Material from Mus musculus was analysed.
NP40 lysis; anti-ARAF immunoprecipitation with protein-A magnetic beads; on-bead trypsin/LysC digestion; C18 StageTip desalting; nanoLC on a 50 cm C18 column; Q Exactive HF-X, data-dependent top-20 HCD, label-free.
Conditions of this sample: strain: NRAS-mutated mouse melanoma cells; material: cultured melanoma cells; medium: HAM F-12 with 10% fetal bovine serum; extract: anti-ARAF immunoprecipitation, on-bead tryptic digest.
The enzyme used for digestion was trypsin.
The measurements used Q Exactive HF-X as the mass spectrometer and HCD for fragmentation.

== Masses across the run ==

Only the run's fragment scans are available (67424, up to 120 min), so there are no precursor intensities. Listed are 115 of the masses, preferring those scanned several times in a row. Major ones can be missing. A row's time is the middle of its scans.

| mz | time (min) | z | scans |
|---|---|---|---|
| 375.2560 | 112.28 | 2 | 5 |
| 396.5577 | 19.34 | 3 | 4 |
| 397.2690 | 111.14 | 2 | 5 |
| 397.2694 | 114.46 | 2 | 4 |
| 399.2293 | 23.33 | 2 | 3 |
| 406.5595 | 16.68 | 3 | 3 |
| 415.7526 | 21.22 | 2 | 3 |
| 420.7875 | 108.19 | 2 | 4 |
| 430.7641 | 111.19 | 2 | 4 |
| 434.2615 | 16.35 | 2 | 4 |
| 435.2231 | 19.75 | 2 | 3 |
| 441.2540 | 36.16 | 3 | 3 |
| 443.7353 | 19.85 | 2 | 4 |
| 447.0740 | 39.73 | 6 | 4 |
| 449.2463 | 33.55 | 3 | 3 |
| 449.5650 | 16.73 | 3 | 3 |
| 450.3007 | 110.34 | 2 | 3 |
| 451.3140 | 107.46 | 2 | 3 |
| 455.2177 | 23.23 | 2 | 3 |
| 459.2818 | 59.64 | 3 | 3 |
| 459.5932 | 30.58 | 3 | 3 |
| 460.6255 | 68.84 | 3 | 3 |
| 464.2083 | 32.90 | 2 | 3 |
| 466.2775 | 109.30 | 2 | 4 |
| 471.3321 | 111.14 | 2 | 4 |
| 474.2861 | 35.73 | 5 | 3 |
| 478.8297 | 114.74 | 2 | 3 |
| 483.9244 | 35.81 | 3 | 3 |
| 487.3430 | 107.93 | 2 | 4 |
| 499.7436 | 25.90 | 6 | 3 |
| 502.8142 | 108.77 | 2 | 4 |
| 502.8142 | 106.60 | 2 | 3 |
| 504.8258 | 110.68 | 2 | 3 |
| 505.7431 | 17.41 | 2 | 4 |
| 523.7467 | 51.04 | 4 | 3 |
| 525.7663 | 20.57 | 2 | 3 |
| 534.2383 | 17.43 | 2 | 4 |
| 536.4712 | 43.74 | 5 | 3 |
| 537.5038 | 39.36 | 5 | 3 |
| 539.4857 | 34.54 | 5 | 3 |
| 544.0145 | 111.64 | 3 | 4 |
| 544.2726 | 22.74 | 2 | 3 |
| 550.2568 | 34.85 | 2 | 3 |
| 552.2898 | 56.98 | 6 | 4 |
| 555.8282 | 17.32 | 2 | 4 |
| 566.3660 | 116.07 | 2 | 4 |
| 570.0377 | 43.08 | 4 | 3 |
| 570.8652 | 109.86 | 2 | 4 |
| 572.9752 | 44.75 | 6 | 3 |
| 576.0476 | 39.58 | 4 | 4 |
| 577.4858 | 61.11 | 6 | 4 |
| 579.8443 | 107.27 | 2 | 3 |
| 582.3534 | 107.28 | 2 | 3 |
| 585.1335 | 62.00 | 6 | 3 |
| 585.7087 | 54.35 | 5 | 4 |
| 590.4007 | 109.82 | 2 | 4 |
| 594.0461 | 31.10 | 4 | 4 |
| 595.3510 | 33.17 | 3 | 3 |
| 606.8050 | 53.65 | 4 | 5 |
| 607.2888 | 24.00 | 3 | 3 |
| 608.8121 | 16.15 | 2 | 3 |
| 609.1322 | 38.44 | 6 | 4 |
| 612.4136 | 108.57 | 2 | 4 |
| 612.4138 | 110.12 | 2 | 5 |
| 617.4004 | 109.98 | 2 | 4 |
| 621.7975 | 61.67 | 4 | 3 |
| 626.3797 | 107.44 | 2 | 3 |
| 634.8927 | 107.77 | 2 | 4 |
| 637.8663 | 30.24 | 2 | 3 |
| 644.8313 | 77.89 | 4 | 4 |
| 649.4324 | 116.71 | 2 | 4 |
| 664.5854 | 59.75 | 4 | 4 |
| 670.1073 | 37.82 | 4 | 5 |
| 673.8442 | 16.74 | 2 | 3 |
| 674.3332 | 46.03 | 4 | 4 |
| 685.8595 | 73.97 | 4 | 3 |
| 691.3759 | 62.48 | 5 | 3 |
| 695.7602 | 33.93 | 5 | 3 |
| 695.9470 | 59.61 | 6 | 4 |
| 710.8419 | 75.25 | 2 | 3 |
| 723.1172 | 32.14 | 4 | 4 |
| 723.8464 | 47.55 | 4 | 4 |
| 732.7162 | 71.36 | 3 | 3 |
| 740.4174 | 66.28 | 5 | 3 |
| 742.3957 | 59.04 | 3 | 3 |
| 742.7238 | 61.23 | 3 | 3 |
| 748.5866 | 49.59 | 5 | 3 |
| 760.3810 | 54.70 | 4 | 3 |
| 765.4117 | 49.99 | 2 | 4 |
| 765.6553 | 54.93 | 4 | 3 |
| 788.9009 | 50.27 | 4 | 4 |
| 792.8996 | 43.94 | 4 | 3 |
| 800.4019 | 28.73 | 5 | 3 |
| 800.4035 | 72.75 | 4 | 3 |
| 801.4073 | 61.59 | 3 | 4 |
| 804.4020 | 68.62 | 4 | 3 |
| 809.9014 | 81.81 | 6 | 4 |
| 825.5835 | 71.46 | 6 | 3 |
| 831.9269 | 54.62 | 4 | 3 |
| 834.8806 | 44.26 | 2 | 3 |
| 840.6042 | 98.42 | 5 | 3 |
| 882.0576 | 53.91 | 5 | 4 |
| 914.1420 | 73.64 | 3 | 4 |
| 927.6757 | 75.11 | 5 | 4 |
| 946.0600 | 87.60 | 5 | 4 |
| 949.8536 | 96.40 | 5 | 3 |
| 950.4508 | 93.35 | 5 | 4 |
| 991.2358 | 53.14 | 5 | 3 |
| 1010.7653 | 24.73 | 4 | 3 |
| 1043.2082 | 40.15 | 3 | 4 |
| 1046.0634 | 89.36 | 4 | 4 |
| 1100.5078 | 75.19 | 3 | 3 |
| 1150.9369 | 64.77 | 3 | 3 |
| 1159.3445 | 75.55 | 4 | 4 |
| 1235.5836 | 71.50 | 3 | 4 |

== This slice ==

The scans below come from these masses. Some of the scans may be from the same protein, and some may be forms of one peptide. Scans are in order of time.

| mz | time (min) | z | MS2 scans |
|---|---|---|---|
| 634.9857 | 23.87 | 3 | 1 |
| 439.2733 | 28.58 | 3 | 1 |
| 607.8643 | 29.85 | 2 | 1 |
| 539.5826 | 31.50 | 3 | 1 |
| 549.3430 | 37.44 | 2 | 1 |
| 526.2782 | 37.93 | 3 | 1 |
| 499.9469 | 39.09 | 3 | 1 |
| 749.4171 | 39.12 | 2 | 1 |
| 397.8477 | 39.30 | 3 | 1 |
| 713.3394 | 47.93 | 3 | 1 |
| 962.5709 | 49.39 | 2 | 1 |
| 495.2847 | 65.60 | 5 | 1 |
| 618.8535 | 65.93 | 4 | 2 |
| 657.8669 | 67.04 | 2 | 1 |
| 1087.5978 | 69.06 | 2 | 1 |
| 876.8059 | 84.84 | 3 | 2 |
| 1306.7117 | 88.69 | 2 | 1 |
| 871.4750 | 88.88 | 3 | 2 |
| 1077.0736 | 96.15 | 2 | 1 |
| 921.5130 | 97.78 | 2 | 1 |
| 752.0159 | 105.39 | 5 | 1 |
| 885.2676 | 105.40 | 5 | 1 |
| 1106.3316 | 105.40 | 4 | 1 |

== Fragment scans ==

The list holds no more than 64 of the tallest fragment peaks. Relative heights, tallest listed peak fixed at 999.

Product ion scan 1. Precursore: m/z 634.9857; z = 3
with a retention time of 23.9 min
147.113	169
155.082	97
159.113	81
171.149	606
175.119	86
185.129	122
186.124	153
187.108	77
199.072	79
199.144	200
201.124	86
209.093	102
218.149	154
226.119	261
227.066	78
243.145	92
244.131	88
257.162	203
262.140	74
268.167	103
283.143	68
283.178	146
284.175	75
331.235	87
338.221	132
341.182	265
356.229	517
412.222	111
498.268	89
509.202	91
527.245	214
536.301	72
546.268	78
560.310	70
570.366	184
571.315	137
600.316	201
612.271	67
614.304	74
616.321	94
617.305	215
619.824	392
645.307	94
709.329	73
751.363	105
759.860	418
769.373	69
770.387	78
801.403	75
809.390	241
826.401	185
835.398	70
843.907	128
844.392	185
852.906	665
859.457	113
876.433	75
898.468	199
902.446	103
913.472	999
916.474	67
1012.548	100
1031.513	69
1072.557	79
Peaks accounted for:
y(1) +K: 147.113
y(2) +H: 284.175
y(8): 1031.513
y(11)(2+) +NSG: 645.307
y(12)(2+) +Q: 709.329
y(13)(2+) +T: 759.860
y(14)(2+) +V: 809.390
y(15)(2+) +S: 852.906
y(16)(2+) +V: 902.446
b(2) +VV: 199.144
y(15)-H2O(2+): 843.907
y(15)-NH3(2+): 844.392
b(3)-H2O: 268.167
a(2): 171.149
Best match: VVSVTQNSGSENRNFHK
Confidence in the match: 0.99

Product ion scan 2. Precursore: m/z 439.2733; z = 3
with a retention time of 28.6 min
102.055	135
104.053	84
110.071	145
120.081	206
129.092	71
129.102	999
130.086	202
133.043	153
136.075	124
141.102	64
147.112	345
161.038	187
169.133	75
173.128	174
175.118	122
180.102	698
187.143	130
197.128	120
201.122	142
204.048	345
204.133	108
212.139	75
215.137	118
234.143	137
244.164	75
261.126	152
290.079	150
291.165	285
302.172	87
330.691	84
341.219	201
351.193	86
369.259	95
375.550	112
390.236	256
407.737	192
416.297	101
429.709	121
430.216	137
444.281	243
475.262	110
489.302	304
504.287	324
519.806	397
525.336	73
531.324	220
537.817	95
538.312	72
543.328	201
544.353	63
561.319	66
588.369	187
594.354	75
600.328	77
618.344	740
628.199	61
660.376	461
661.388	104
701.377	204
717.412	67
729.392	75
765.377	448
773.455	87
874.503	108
Peaks accounted for:
y(1) +K: 147.112
y(4) +NSR: 504.287
y(6) +GV: 660.376
y(6)(2+): 330.691
y(7) +L: 773.455
y(8) +T: 874.503
y(10)(2+) +TV: 537.817
y(11)(2+) +I: 594.354
y(1)-H2O: 129.102
y(1)-NH3: 130.086
b(5)-H2O: 525.336
Best match: KITVTLGVNSRK
Confidence in the match: 0.99
Likely co-fragmented peptide: GCEVVVSGK [z=2] - b(2) 161.038, y(2) 204.133, b(3) 290.079, y(3) 291.165, y(4) 390.236, y(5) 489.302, y(6) 588.369, y(7) 717.412

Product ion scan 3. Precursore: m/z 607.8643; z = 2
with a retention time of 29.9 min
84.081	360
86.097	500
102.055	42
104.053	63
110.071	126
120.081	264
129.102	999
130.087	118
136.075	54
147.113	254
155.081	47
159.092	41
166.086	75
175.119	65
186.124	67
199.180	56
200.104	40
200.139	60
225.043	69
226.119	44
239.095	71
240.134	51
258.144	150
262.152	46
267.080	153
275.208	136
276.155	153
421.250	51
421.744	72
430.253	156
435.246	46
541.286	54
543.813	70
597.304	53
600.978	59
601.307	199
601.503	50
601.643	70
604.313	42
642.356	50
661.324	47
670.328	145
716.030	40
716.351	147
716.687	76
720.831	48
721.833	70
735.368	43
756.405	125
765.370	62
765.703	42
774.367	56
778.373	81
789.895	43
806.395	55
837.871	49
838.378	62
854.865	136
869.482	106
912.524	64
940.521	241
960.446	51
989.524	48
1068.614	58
Peaks accounted for:
y(1) +K: 147.113
y(2) +K: 275.208
b(6): 642.356
b(7) +N: 756.405
b(8) +L: 869.482
b(8)(2+): 435.246
b(9) +A: 940.521
b(10) +K: 1068.614
y(1)-H2O: 129.102
y(1)-NH3: 130.087
a(9): 912.524
imm K-NH3: 84.081
imm L/I: 86.097
Best match: SGRDLINLAKK
Confidence in the match: 0.99

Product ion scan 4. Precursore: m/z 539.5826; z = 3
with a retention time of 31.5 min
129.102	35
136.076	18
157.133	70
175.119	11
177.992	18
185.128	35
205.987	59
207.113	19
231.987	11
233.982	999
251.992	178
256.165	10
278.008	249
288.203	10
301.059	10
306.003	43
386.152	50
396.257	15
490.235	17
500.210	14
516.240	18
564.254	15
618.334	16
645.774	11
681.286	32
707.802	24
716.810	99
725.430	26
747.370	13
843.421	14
Peaks accounted for: none made
Best match: unknown

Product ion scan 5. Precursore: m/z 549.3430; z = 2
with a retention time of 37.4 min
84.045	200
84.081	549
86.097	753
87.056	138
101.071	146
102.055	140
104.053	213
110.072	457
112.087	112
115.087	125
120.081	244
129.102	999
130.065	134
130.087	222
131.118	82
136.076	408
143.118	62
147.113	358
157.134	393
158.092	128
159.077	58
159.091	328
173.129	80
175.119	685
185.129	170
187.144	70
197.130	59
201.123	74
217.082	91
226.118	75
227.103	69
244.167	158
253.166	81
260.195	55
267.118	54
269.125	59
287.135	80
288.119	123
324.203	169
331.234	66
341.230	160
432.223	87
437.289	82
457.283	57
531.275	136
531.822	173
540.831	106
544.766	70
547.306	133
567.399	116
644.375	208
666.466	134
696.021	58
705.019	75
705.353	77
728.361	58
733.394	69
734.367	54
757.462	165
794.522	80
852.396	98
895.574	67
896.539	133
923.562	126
Peaks accounted for:
y(1) +R: 175.119
y(3) +QE: 432.223
y(5) +LV: 644.375
y(6) +I: 757.462
y(7)(2+) +R: 457.283
b(2) +AI: 185.129
b(3) +R: 341.230
b(5) +IL: 567.399
b(6) +V: 666.466
b(7) +Q: 794.522
b(8) +E: 923.562
y(1)-NH3: 158.092
y(2)-NH3: 287.135
y(7)-NH3: 896.539
b(3)-NH3: 324.203
b(4)-NH3: 437.289
a(2): 157.134
a(8): 895.574
precursor-NH3(2+): 540.831
imm E-H2O: 84.045
imm L/I: 86.097
imm Q: 101.071
imm E: 102.055
imm R-NH3: 112.087
Best match: AIRILVQER
Confidence in the match: 0.99
Likely co-fragmented peptide: NHIRTDDVHAKDNTRPGANSPEMWSEAIK [z=6] - y(1) 147.113, y(2) 260.195, y(3) 331.234, y(5) 547.306, y(6) 733.394, b(7) 852.396

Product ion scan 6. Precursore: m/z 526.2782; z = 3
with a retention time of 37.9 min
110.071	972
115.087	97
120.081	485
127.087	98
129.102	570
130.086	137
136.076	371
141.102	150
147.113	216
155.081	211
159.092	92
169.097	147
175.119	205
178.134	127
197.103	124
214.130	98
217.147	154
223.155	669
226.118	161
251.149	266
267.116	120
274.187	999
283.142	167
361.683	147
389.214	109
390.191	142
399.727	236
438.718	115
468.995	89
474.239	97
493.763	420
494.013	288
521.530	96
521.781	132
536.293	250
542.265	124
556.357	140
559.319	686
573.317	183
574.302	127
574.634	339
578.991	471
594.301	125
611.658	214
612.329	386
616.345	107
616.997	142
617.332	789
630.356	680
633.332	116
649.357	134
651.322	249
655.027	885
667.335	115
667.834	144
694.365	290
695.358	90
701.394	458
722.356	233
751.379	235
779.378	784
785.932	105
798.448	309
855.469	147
Peaks accounted for:
y(1) +R: 175.119
y(2) +V: 274.187
y(3) +D: 389.214
y(5) +GL: 559.319
y(6) +A: 630.356
y(7) +A: 701.394
y(8) +P: 798.448
y(8)(2+): 399.727
y(9) +G: 855.469
b(2) +GR: 214.130
b(6): 594.301
b(7) +G: 651.322
b(8) +A: 722.356
b(8)(2+): 361.683
b(9) +G: 779.378
b(9)(2+): 390.191
b(10)(2+) +P: 438.718
b(11)(2+) +A: 474.239
b(2)-NH3: 197.103
a(8): 694.365
a(9): 751.379
AGP internal: 226.118
GAGP internal: 283.142
Best match: GRPGPEGAGPAAGLDVR
Confidence in the match: 0.99

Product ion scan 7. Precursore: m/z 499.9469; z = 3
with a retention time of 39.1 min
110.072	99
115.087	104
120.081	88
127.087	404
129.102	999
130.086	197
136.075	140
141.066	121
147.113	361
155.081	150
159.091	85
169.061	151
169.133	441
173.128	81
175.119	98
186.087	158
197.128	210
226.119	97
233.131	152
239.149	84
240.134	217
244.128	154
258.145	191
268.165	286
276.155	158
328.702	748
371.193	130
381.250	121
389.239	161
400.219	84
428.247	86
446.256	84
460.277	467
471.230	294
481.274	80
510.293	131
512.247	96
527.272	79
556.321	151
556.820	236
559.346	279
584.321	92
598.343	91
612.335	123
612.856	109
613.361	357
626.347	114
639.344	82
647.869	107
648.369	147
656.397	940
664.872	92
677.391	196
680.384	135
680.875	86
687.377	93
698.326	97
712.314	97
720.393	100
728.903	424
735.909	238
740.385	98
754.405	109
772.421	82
Peaks accounted for:
y(1) +K: 147.113
y(2) +E: 276.155
y(3) +L: 389.239
y(4) +A: 460.277
y(5) +V: 559.346
y(6) +P: 656.397
y(6)(2+): 328.702
b(2) +AN: 186.087
y(1)-H2O: 129.102
y(1)-NH3: 130.086
y(2)-H2O: 258.145
y(12)-H2O(2+): 647.869
y(12)-NH3(2+): 648.369
b(2)-NH3: 169.061
GLP internal: 268.165
LPVA internal: 381.250
KEGL internal: 428.247
PVALE internal: 510.293
Best match: ANQTKEGLPVALEK
Confidence in the match: 0.99

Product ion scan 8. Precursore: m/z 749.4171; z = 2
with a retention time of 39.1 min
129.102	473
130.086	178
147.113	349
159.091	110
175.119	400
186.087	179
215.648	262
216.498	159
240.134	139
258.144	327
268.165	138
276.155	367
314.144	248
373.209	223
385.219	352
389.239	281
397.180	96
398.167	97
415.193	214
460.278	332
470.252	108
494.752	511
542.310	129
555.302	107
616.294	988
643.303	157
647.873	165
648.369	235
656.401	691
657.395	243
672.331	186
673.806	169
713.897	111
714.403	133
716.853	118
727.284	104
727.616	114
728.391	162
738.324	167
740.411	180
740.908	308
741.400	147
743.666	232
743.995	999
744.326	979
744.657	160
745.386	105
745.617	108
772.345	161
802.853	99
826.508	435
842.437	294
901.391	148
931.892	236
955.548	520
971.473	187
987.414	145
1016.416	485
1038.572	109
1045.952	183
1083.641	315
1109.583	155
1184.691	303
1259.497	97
The same neutral mass as scan 7, in a different charge state and at about the same time. Shared peaks include scan 7's b(2), y(1), y(2), y(3), y(4) and y(6).
Peaks accounted for:
y(1) +K: 147.113
y(2) +E: 276.155
y(3) +L: 389.239
y(4) +A: 460.278
y(6) +PV: 656.401
y(8) +GL: 826.508
y(9) +E: 955.548
y(10) +K: 1083.641
y(11) +T: 1184.691
y(13)(2+) +NQ: 713.897
b(2) +AN: 186.087
b(3) +Q: 314.144
b(4) +T: 415.193
b(6) +KE: 672.331
b(8) +GL: 842.437
b(9)(2+) +P: 470.252
b(11)(2+) +VA: 555.302
y(1)-H2O: 129.102
y(1)-NH3: 130.086
y(2)-H2O: 258.144
y(12)-H2O(2+): 647.873
y(12)-NH3(2+): 648.369
b(4)-H2O: 397.180
b(4)-NH3: 398.167
precursor-H2O(2+): 740.411
precursor-NH3(2+): 740.908
GLP internal: 268.165
y(13)(2+)+i: 714.403
Best match: ANQTKEGLPVALEK
Confidence in the match: 0.99
Likely co-fragmented peptide: RLDEEEEDNEGGEWERVR [z=3] - y(1) 175.119, b(3) 385.219, b(5) 643.303, b(6) 772.345, b(7) 901.391, b(8) 1016.416, b(10) 1259.497

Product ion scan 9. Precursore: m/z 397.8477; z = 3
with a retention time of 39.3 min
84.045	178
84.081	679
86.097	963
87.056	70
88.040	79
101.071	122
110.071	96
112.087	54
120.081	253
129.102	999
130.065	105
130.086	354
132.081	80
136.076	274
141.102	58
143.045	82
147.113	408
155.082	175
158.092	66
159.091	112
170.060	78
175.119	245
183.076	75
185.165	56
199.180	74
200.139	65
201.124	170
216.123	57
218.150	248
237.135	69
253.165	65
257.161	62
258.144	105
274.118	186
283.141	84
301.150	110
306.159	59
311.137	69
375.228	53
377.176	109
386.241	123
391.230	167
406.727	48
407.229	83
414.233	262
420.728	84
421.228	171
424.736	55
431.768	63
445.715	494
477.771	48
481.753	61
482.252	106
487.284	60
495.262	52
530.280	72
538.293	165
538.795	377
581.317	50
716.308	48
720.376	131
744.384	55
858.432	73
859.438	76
Peaks accounted for: none made
Best match: no confident match

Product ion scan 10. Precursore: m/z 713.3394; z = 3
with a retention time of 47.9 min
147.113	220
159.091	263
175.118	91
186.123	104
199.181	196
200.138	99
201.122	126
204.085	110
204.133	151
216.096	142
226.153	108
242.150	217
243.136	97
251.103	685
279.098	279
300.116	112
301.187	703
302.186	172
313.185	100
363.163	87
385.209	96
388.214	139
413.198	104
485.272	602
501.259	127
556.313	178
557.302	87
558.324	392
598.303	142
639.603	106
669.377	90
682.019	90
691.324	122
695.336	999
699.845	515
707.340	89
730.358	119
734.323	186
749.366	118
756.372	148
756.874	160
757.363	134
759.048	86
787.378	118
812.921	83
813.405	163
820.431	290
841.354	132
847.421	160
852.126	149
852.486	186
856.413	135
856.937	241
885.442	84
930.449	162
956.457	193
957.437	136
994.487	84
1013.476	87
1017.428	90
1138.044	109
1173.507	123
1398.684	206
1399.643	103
Peaks accounted for:
y(1) +K: 147.113
y(5): 558.324
y(12): 1398.684
y(12)(2+): 699.845
y(14)(2+) +QV: 813.405
y(16)(2+) +FS: 930.449
b(2) +DY: 279.098
a(2): 251.103
precursor-H2O(3+): 707.340
FSQ internal: 363.163
Best match: DYFSQVPKEEQNDPNTVK
Confidence in the match: 0.90

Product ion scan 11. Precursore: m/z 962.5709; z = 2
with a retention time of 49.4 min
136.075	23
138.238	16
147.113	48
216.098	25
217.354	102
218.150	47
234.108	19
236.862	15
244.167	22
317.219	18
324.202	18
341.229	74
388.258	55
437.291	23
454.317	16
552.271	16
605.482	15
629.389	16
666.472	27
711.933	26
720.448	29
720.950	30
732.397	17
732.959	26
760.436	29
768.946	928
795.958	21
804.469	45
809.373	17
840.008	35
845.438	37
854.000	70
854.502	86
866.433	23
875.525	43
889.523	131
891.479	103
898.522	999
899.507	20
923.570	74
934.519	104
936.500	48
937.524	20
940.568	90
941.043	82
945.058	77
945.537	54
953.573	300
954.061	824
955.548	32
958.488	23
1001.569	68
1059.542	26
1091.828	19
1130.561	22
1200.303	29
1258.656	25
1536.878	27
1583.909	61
Compared with scan 5, this peptide measures about 826.46 Da heavier. Recurring here: that scan's b(3), b(6) and b(8). Moved by the same mass: scan 5's y(1) to 1001.569 (y(9) here), y(3) to 1258.656 (y(11) here), y(6) to 1583.909 (y(14) here).
Peaks accounted for:
y(1) +K: 147.113
y(2) +A: 218.150
y(3) +V: 317.219
y(4) +A: 388.258
y(7) +TQD: 732.397
y(9) +RL: 1001.569
y(11) +QE: 1258.656
y(14) +ILV: 1583.909
b(3) +AIR: 341.229
b(4) +I: 454.317
b(6) +LV: 666.472
b(8) +QE: 923.570
b(13): 1536.878
b(13)(2+): 768.946
b(14)(2+) +A: 804.469
b(15)(2+) +V: 854.000
b(16)(2+) +A: 889.523
b(3)-NH3: 324.202
b(4)-NH3: 437.291
b(13)-NH3(2+): 760.436
b(14)-NH3(2+): 795.958
precursor-H2O(2+): 953.573
precursor-NH3(2+): 954.061
b(15)(2+)+i: 854.502
Best match: AIRILVQERLTQDAVAK
Confidence in the match: 0.99

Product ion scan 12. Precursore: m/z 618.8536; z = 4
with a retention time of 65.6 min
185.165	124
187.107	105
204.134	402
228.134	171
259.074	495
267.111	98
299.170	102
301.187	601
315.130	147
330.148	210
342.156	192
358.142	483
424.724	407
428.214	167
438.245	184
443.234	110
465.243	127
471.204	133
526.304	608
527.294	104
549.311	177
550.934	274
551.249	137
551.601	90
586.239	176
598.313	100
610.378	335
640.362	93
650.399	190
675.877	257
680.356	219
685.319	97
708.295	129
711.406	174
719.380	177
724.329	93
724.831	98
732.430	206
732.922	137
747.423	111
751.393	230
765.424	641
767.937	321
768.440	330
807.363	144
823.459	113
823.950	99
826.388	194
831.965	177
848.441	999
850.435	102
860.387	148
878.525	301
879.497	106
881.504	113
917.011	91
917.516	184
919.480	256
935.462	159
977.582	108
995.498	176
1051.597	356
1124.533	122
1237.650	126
Peaks accounted for:
y(2) +GK: 204.134
y(5) +HRL: 610.378
y(9): 1051.597
y(9)(2+): 526.304
y(11) +AD: 1237.650
y(12)(2+) +I: 675.877
y(14)(2+) +AI: 767.937
y(15)(2+) +Q: 831.965
y(16)(2+) +V: 881.504
y(17)(2+) +A: 917.011
b(2) +IN: 228.134
b(4) +EA: 428.214
b(6) +IV: 640.362
b(7) +A: 711.406
y(2)-NH3: 187.107
y(15)-NH3(2+): 823.459
AVQ internal: 299.170
NEA internal: 315.130
y(14)(2+)+i: 768.440
y(17)(2+)+i: 917.516
Best match: INEAIVAVQAIIADPKTDHRLGK
Confidence in the match: 0.99
Likely co-fragmented peptide: KDWYDVKAPAMFNIR [z=3] - y(4) 549.311, y(5) 680.356, b(5) 708.295, y(6) 751.393, b(6) 807.363, y(7) 848.441, y(8) 919.480, b(7) 935.462

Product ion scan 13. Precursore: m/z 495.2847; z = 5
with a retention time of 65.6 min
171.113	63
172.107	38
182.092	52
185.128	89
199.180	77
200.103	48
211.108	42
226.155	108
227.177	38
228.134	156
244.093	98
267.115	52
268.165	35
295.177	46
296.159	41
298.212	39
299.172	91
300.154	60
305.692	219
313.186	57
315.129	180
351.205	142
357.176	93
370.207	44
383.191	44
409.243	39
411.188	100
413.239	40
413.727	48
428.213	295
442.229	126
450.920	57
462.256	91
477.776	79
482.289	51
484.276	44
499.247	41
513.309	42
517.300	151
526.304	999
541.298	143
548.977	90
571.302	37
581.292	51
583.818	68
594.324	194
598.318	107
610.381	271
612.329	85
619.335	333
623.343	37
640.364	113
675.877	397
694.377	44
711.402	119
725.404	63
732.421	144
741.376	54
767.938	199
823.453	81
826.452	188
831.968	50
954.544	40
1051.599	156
The same neutral mass as scan 12, at another charge and at about the same time. Shared peaks include scan 12's b(6), b(7), y(5), y(9), y(9)(2+), y(12)(2+), y(14)(2+) and y(15)(2+).
Peaks accounted for:
y(5): 610.381
y(5)(2+): 305.692
y(6) +D: 725.404
y(7) +T: 826.452
y(7)(2+): 413.727
y(8) +K: 954.544
y(8)(2+): 477.776
y(9) +P: 1051.599
y(9)(2+): 526.304
y(9)(3+): 351.205
y(10)(2+) +D: 583.818
y(11)(2+) +A: 619.335
y(12)(2+) +I: 675.877
y(12)(3+): 450.920
y(13)(2+) +I: 732.421
y(14)(2+) +A: 767.938
y(15)(2+) +Q: 831.968
b(2) +IN: 228.134
b(3) +E: 357.176
b(4) +A: 428.213
b(5) +I: 541.298
b(6) +V: 640.364
b(7) +A: 711.402
y(9)-H2O(2+): 517.300
y(15)-NH3(2+): 823.453
b(2)-NH3: 211.108
b(4)-NH3: 411.188
b(6)-NH3: 623.343
b(7)-NH3: 694.377
VA internal: 171.113
QA-CO internal: 172.107
AI internal: 185.128
II-CO internal: 199.180
QA internal: 200.103
PK internal: 226.155
II internal: 227.177
NE internal: 244.093
AII internal: 298.212
AVQ internal: 299.172
IAD internal: 300.154
QAI internal: 313.186
NEA internal: 315.129
AVQA internal: 370.207
EAIV internal: 413.239
DPKT internal: 442.229
Best match: INEAIVAVQAIIADPKTDHRLGK
Confidence in the match: 0.99

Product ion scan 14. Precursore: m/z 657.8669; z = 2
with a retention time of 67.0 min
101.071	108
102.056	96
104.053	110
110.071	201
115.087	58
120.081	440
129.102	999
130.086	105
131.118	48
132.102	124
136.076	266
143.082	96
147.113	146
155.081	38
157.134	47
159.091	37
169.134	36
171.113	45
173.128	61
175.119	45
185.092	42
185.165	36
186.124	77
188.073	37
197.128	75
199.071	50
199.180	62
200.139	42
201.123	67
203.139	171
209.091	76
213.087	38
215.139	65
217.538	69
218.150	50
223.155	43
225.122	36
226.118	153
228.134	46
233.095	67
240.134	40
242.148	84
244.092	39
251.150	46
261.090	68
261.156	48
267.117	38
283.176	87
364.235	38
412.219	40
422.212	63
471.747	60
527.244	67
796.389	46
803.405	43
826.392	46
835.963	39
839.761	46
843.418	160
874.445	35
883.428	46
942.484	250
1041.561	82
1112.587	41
Peaks accounted for:
y(1) +L: 132.102
y(2) +A: 203.139
b(7): 843.418
b(7)(2+): 422.212
b(8) +V: 942.484
b(8)(2+): 471.747
b(9) +V: 1041.561
b(10) +A: 1112.587
b(2)-NH3: 226.118
b(7)-NH3: 826.392
imm Q: 101.071
imm E: 102.056
Best match: KNTIQEEVVAAL
Confidence in the match: 0.90

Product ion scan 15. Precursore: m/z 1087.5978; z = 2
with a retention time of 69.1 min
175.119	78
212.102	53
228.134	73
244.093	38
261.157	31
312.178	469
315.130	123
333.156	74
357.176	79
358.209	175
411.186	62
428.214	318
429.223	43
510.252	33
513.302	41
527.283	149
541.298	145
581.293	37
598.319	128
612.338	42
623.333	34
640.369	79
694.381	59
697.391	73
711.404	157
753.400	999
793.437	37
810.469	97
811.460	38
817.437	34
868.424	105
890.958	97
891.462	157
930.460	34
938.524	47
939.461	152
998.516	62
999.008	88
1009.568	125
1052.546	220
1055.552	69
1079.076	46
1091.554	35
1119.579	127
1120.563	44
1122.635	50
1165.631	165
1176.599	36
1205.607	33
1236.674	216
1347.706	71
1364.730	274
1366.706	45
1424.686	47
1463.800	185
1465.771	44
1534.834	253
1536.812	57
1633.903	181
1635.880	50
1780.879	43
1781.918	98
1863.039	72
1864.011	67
Compared with scan 12, the neutral mass is about 298.20 Da lighter. The peaks in common include scan 12's b(2), b(4), b(6) and b(7). Moved by the same mass: that scan's y(5) to 312.178 (y(2) here), y(9) to 753.400 (y(6) here), y(11) to 939.461 (y(8) here).
Peaks accounted for:
y(1) +R: 175.119
y(2) +H: 312.178
y(6): 753.400
y(7) +D: 868.424
y(8) +A: 939.461
y(9) +I: 1052.546
y(10) +I: 1165.631
y(11) +A: 1236.674
y(12) +Q: 1364.730
y(13) +V: 1463.800
y(14) +A: 1534.834
y(15) +V: 1633.903
b(2) +IN: 228.134
b(3) +E: 357.176
b(4) +A: 428.214
b(5) +I: 541.298
b(6) +V: 640.369
b(7) +A: 711.404
b(8) +V: 810.469
b(9) +Q: 938.524
b(10) +A: 1009.568
b(18): 1863.039
y(12)-NH3: 1347.706
b(4)-NH3: 411.186
b(6)-NH3: 623.333
b(7)-NH3: 694.381
b(8)-NH3: 793.437
a(5): 513.302
precursor-NH3(2+): 1079.076
NE internal: 244.093
NEA internal: 315.130
Best match: INEAIVAVQAIIADPKTDHR
Confidence in the match: 0.99

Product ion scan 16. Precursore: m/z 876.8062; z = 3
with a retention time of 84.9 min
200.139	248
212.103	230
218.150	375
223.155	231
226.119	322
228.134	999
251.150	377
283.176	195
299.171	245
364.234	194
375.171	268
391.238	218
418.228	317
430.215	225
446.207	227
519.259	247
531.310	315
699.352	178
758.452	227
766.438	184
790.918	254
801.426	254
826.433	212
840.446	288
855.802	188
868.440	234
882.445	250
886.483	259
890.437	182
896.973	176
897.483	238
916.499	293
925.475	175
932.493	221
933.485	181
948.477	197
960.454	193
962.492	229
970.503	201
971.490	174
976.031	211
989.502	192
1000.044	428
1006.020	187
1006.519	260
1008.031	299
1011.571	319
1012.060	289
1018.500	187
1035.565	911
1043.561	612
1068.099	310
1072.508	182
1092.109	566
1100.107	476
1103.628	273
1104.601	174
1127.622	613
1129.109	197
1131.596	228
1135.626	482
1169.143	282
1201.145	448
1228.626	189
Peaks accounted for:
y(3) +MLK: 391.238
y(14)(2+): 886.483
y(16)(2+) +NL: 1000.044
y(17)(2+) +A: 1035.565
y(18)(2+) +L: 1092.109
y(19)(2+) +A: 1127.622
y(20)(2+) +M[+15.9949]: 1201.145
b(3) +AGV: 228.134
b(4) +M[+15.9949]: 375.171
b(5) +A: 446.207
y(20)-CH4SO(2+): 1169.143
a(3): 200.139
LAN internal: 299.171
Best match: AGVM[+15.9949]ALANLLQIQRHDDYLVMLK
Confidence in the match: 0.90

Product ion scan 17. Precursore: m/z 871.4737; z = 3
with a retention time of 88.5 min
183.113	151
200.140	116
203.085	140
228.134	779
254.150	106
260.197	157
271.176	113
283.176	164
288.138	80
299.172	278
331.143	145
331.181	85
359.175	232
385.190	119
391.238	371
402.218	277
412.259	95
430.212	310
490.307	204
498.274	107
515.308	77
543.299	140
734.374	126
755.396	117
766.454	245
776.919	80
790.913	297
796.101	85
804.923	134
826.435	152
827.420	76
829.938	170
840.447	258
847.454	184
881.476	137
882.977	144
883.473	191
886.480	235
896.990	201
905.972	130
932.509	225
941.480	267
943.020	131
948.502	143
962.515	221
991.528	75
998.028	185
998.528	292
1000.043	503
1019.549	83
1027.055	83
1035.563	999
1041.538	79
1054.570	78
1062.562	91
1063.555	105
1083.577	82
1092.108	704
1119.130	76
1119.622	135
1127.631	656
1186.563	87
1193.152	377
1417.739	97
Against scan 16, this peptide measures about 16.00 Da lighter. Shared peaks include scan 16's b(3), y(3), y(14)(2+), y(16)(2+), y(17)(2+), y(18)(2+) and y(19)(2+). Shifted by that mass, divided by the ion's charge: that scan's b(4) to 359.175, b(5) to 430.212, y(20)(2+) to 1193.152.
Peaks accounted for:
y(2) +LK: 260.197
y(3) +M: 391.238
y(4) +V: 490.307
y(6) +YL: 766.454
y(7) +D: 881.476
y(13)(2+): 829.938
y(14)(2+) +L: 886.480
y(15)(2+) +L: 943.020
y(16)(2+) +N: 1000.043
y(17)(2+) +A: 1035.563
y(18)(2+) +L: 1092.108
y(19)(2+) +A: 1127.631
y(20)(2+) +M: 1193.152
b(3) +AGV: 228.134
b(4) +M: 359.175
b(5) +A: 430.212
b(6) +L: 543.299
y(16)-NH3(2+): 991.528
y(17)-NH3(2+): 1027.055
a(3): 200.140
a(4): 331.181
a(5): 402.218
MA internal: 203.085
GVM internal: 288.138
LAN internal: 299.172
Best match: AGVMALANLLQIQRHDDYLVMLK
Confidence in the match: 0.99

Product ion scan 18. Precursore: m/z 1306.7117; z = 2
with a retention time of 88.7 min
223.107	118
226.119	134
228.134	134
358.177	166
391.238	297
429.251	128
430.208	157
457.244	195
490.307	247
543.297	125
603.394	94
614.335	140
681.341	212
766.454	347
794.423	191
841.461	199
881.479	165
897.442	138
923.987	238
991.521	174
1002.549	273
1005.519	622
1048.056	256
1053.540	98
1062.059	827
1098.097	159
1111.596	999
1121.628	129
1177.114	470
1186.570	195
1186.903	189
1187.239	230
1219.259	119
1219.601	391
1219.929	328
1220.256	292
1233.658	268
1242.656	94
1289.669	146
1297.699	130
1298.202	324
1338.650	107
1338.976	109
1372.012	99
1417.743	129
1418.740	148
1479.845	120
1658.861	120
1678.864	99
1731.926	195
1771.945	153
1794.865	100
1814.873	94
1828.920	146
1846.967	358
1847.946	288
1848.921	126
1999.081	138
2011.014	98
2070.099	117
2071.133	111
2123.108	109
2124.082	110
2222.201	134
The same neutral mass as scan 17, at another charge and at about the same time. The peaks in common include that scan's b(3), b(5), b(6), y(3), y(4), y(6) and y(7).
Peaks accounted for:
y(3) +MLK: 391.238
y(4) +V: 490.307
y(5) +L: 603.394
y(6) +Y: 766.454
y(7) +D: 881.479
y(10) +RHD: 1289.669
y(11) +Q: 1417.743
y(13) +QI: 1658.861
y(14) +L: 1771.945
y(16) +NL: 1999.081
y(17) +A: 2070.099
b(3) +AGV: 228.134
b(5) +MA: 430.208
b(6) +L: 543.297
b(7) +A: 614.335
b(9) +NL: 841.461
b(14): 1479.845
b(16) +HD: 1731.926
b(17) +D: 1846.967
b(17)(2+): 923.987
b(18)(2+) +Y: 1005.519
b(19) +L: 2123.108
b(19)(2+): 1062.059
b(20) +V: 2222.201
b(20)(2+): 1111.596
b(21)(2+) +M: 1177.114
b(22)(2+) +L: 1233.658
y(16)-NH3(2+): 991.521
b(19)-NH3(2+): 1053.540
precursor-H2O(2+): 1297.699
precursor-NH3(2+): 1298.202
y(11)+i: 1418.740
Best match: AGVMALANLLQIQRHDDYLVMLK
Confidence in the match: 0.99

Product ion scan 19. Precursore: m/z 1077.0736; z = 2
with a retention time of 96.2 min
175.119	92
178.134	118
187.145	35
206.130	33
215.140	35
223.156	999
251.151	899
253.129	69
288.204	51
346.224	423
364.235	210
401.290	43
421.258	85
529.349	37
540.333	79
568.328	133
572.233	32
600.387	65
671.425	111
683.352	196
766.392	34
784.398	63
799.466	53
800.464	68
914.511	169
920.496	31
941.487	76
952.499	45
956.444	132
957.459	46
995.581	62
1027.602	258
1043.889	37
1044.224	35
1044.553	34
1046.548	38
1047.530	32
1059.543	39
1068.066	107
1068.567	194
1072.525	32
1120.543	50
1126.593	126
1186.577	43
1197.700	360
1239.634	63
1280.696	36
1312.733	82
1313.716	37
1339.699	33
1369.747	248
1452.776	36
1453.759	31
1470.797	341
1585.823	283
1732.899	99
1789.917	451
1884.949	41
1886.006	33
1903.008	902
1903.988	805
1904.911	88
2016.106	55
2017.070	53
Peaks accounted for:
y(1) +R: 175.119
y(2) +L: 288.204
y(3) +I: 401.290
y(4) +Q: 529.349
y(5) +A: 600.387
y(6) +A: 671.425
y(7) +E: 800.464
y(8) +N: 914.511
y(9) +L: 1027.602
y(11) +AV: 1197.700
y(12) +D: 1312.733
y(13) +G: 1369.747
y(14) +T: 1470.797
y(15) +D: 1585.823
y(16) +F: 1732.899
y(17) +G: 1789.917
y(18) +L: 1903.008
y(19) +I: 2016.106
b(2) +HI: 251.151
b(3) +L: 364.235
b(4) +G: 421.258
b(5) +F: 568.328
b(6) +D: 683.352
b(7) +T: 784.398
b(9) +GD: 956.444
b(12) +AVL: 1239.634
y(14)-H2O: 1452.776
y(14)-NH3: 1453.759
b(3)-H2O: 346.224
b(7)-H2O: 766.392
a(2): 223.156
a(5): 540.333
precursor-H2O(2+): 1068.066
precursor-NH3(2+): 1068.567
Best match: HILGFDTGDAVLNEAAQILR
Confidence in the match: 0.99

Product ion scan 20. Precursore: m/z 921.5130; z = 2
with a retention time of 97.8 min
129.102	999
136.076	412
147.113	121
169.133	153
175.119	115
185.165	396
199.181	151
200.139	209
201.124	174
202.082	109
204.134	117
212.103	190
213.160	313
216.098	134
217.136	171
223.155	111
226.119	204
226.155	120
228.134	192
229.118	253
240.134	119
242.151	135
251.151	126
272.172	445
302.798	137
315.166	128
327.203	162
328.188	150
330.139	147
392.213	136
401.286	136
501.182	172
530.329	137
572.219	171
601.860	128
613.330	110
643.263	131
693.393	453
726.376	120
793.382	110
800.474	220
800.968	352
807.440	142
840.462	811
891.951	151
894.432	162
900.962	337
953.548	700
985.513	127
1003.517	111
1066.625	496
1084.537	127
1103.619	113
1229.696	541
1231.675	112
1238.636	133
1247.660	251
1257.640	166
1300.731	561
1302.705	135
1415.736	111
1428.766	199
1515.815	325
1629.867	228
Peaks accounted for:
y(3) +RIL: 401.286
y(4) +E: 530.329
y(5) +Y: 693.393
y(6) +F: 840.462
y(7) +L: 953.548
y(8) +L: 1066.625
y(9) +Y: 1229.696
y(10) +A: 1300.731
y(12) +SQ: 1515.815
y(13) +N: 1629.867
b(2) +VL: 213.160
b(3) +N: 327.203
b(6) +SQA: 613.330
a(2): 185.165
LN-CO internal: 200.139
NS internal: 202.082
SQ internal: 216.098
LN internal: 228.134
LNS internal: 315.166
NSQ internal: 330.139
imm Y: 136.076
Best match: VLNSQAYLLFYERIL
Confidence in the match: 0.99

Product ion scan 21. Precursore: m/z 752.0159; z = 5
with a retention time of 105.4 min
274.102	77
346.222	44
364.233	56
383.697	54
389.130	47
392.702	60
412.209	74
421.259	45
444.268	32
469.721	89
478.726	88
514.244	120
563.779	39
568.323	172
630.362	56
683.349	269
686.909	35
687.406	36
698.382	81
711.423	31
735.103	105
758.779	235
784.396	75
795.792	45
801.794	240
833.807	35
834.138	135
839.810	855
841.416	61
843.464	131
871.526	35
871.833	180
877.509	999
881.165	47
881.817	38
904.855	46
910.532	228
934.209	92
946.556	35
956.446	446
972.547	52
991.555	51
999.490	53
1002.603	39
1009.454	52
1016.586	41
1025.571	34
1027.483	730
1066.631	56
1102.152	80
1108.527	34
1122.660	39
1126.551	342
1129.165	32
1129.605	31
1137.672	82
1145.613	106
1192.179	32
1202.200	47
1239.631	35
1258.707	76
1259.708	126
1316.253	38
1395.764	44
Against scan 19, this peptide measures about 1602.91 Da heavier. Shared peaks include scan 19's b(3), b(4), b(5), b(6), b(7), b(9) and b(12).
Peaks accounted for:
y(7)(2+): 444.268
y(9) +EE: 1145.613
y(10) +I: 1258.707
y(11) +H: 1395.764
y(11)(2+): 698.382
y(16)(2+): 1002.603
y(17)(2+) +Q: 1066.631
y(17)(3+): 711.423
y(18)(2+) +A: 1102.152
y(18)(3+): 735.103
y(19)(2+) +A: 1137.672
y(19)(3+): 758.779
y(20)(2+) +E: 1202.200
y(20)(3+): 801.794
y(21)(3+) +N: 839.810
y(22)(3+) +L: 877.509
y(23)(3+) +V: 910.532
y(24)(3+) +A: 934.209
y(25)(3+) +D: 972.547
y(26)(3+) +G: 991.555
b(3) +HIL: 364.233
b(4) +G: 421.259
b(5) +F: 568.323
b(6) +D: 683.349
b(7) +T: 784.396
b(7)(2+): 392.702
b(8) +G: 841.416
b(9) +D: 956.446
b(9)(2+): 478.726
b(10) +A: 1027.483
b(10)(2+): 514.244
b(11) +V: 1126.551
b(11)(2+): 563.779
b(12) +L: 1239.631
y(19)-NH3(2+): 1129.165
b(3)-H2O: 346.222
b(7)-H2O(2+): 383.697
b(8)-H2O(2+): 412.209
b(9)-H2O(2+): 469.721
a(10): 999.490
DTG internal: 274.102
DTGD internal: 389.130
Best match: HILGFDTGDAVLNEAAQILRLLHIEELRELQTK
Confidence in the match: 0.99

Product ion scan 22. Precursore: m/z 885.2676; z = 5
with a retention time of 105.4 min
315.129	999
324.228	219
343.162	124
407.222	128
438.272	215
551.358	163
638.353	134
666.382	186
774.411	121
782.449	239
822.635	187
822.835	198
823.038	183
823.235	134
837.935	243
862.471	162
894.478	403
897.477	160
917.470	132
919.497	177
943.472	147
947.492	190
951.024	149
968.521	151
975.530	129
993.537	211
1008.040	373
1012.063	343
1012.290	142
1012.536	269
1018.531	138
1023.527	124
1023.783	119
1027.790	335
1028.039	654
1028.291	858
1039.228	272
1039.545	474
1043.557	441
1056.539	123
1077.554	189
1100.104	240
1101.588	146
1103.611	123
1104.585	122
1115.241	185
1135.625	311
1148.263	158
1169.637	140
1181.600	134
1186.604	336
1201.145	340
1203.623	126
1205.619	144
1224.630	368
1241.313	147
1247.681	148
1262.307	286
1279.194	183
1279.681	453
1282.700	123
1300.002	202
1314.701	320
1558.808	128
Peaks accounted for:
y(6): 782.449
y(7) +D: 897.477
y(13)(2+): 837.935
y(14)(2+) +L: 894.478
y(15)(2+) +L: 951.024
y(16)(2+) +N: 1008.040
y(17)(2+) +A: 1043.557
y(18)(2+) +L: 1100.104
y(19)(2+) +A: 1135.625
y(20)(2+) +M: 1201.145
y(22)(2+) +GV: 1279.194
y(23)(2+) +A: 1314.701
y(24)(3+) +K: 919.497
y(25)(3+) +F: 968.521
y(27)(3+) +PD: 1039.228
y(29)(3+) +NN: 1115.241
y(30)(3+) +V: 1148.263
y(31)(3+) +D: 1186.604
y(33)(3+) +NL: 1262.307
y(34)(3+) +I: 1300.002
b(3) +NAE: 315.129
b(6) +PLI: 638.353
y(23)-CH4SO(2+): 1282.700
PLI internal: 324.228
NLD internal: 343.162
PLIN internal: 438.272
PLINL internal: 551.358
PLINLD internal: 666.382
Best match: NAEPLINLDVNNPDFKAGVMALANLLQIQRHDDYLVM[+15.9949]LK
Confidence in the match: 0.99

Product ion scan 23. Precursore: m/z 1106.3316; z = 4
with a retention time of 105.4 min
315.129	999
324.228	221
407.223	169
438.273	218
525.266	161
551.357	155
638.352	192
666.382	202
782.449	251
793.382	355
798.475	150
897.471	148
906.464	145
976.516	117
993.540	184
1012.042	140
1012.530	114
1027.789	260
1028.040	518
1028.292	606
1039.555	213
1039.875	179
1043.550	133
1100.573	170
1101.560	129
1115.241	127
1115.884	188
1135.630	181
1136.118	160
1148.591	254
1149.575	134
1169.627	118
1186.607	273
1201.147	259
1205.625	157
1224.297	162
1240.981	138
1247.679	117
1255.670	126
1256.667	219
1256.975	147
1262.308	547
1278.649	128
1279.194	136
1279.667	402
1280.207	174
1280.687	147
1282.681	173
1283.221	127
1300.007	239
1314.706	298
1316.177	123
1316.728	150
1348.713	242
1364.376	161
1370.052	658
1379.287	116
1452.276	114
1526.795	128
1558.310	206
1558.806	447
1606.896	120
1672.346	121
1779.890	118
Same neutral mass as scan 22, at another charge and at about the same time. Recurring here: that scan's y(19)(2+), y(20)(2+), y(22)(2+), y(23)(2+), y(29)(3+), y(31)(3+), y(33)(3+) and y(34)(3+).
Peaks accounted for:
y(6): 782.449
y(7) +D: 897.471
y(9) +HD: 1149.575
y(17)(2+): 1043.550
y(19)(2+) +AL: 1135.630
y(20)(2+) +M: 1201.147
y(22)(2+) +GV: 1279.194
y(23)(2+) +A: 1314.706
y(25)(2+) +FK: 1452.276
y(27)(2+) +PD: 1558.310
y(29)(2+) +NN: 1672.346
y(29)(3+): 1115.241
y(31)(3+) +DV: 1186.607
y(32)(3+) +L: 1224.297
y(33)(3+) +N: 1262.308
y(34)(3+) +I: 1300.007
y(36)(3+) +PL: 1370.052
y(36)(4+): 1027.789
b(3) +NAE: 315.129
b(5) +PL: 525.266
b(6) +I: 638.352
PLI internal: 324.228
PLINLD internal: 666.382
y(36)(4+)+i: 1028.040
y(36)(4+)+2i: 1028.292
y(27)(2+)+i: 1558.806
Best match: NAEPLINLDVNNPDFKAGVMALANLLQIQRHDDYLVM[+15.9949]LK
Confidence in the match: 0.90

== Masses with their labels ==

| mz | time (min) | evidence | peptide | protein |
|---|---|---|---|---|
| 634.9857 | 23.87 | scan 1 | VVSVTQNSGSENRNFHK | Fam111a |
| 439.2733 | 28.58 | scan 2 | KITVTLGVNSRK | Fam111a |
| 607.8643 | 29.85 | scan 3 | SGRDLINLAKK | Fbl |
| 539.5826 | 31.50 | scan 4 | not assigned | - |
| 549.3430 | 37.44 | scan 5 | AIRILVQER | RTRAF |
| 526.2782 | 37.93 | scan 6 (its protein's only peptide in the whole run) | GRPGPEGAGPAAGLDVR | Klf16 (rests on one peptide) |
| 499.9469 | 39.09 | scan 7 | ANQTKEGLPVALEK | RTRAF |
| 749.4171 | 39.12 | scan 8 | ANQTKEGLPVALEK | RTRAF |
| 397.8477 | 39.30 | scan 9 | not assigned | - |
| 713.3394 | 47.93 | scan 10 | DYFSQVPKEEQNDPNTVK | Fam111a |
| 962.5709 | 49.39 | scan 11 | AIRILVQERLTQDAVAK | RTRAF |
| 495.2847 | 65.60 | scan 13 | INEAIVAVQAIIADPKTDHRLGK | RTRAF |
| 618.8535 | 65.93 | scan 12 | INEAIVAVQAIIADPKTDHRLGK | RTRAF |
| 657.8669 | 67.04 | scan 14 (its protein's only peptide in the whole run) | KNTIQEEVVAAL | Siglec1 (rests on one peptide) |
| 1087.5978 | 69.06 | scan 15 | INEAIVAVQAIIADPKTDHR | RTRAF |
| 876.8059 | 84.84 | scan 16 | AGVM[+15.9949]ALANLLQIQRHDDYLVMLK | RTRAF |
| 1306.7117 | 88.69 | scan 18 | AGVMALANLLQIQRHDDYLVMLK | RTRAF |
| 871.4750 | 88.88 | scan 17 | AGVMALANLLQIQRHDDYLVMLK | RTRAF |
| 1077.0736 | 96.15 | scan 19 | HILGFDTGDAVLNEAAQILR | RTRAF |
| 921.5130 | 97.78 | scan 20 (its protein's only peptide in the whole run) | VLNSQAYLLFYERIL | Usp16 (rests on one peptide) |
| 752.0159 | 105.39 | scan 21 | HILGFDTGDAVLNEAAQILRLLHIEELRELQTK | RTRAF |
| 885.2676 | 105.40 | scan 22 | NAEPLINLDVNNPDFKAGVMALANLLQIQRHDDYLVM[+15.9949]LK | RTRAF |
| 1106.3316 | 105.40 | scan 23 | NAEPLINLDVNNPDFKAGVMALANLLQIQRHDDYLVM[+15.9949]LK | RTRAF |

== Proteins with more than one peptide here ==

- Scans 1, 2 and 10: 3 peptides of Serine protease FAM111A (Fam111a, Q9D2L9). These scans cover residues 22-39, 74-85 and 271-287 of its 613 residues.
- Scans 5, 7, 8, 11, 12, 13, 15, 16, 17, 18, 19, 21, 22 and 23: 9 peptides of RNA transcription, translation and transport factor protein (RTRAF, Q9CQE8). These scans cover residues 116-241 of its 244 residues.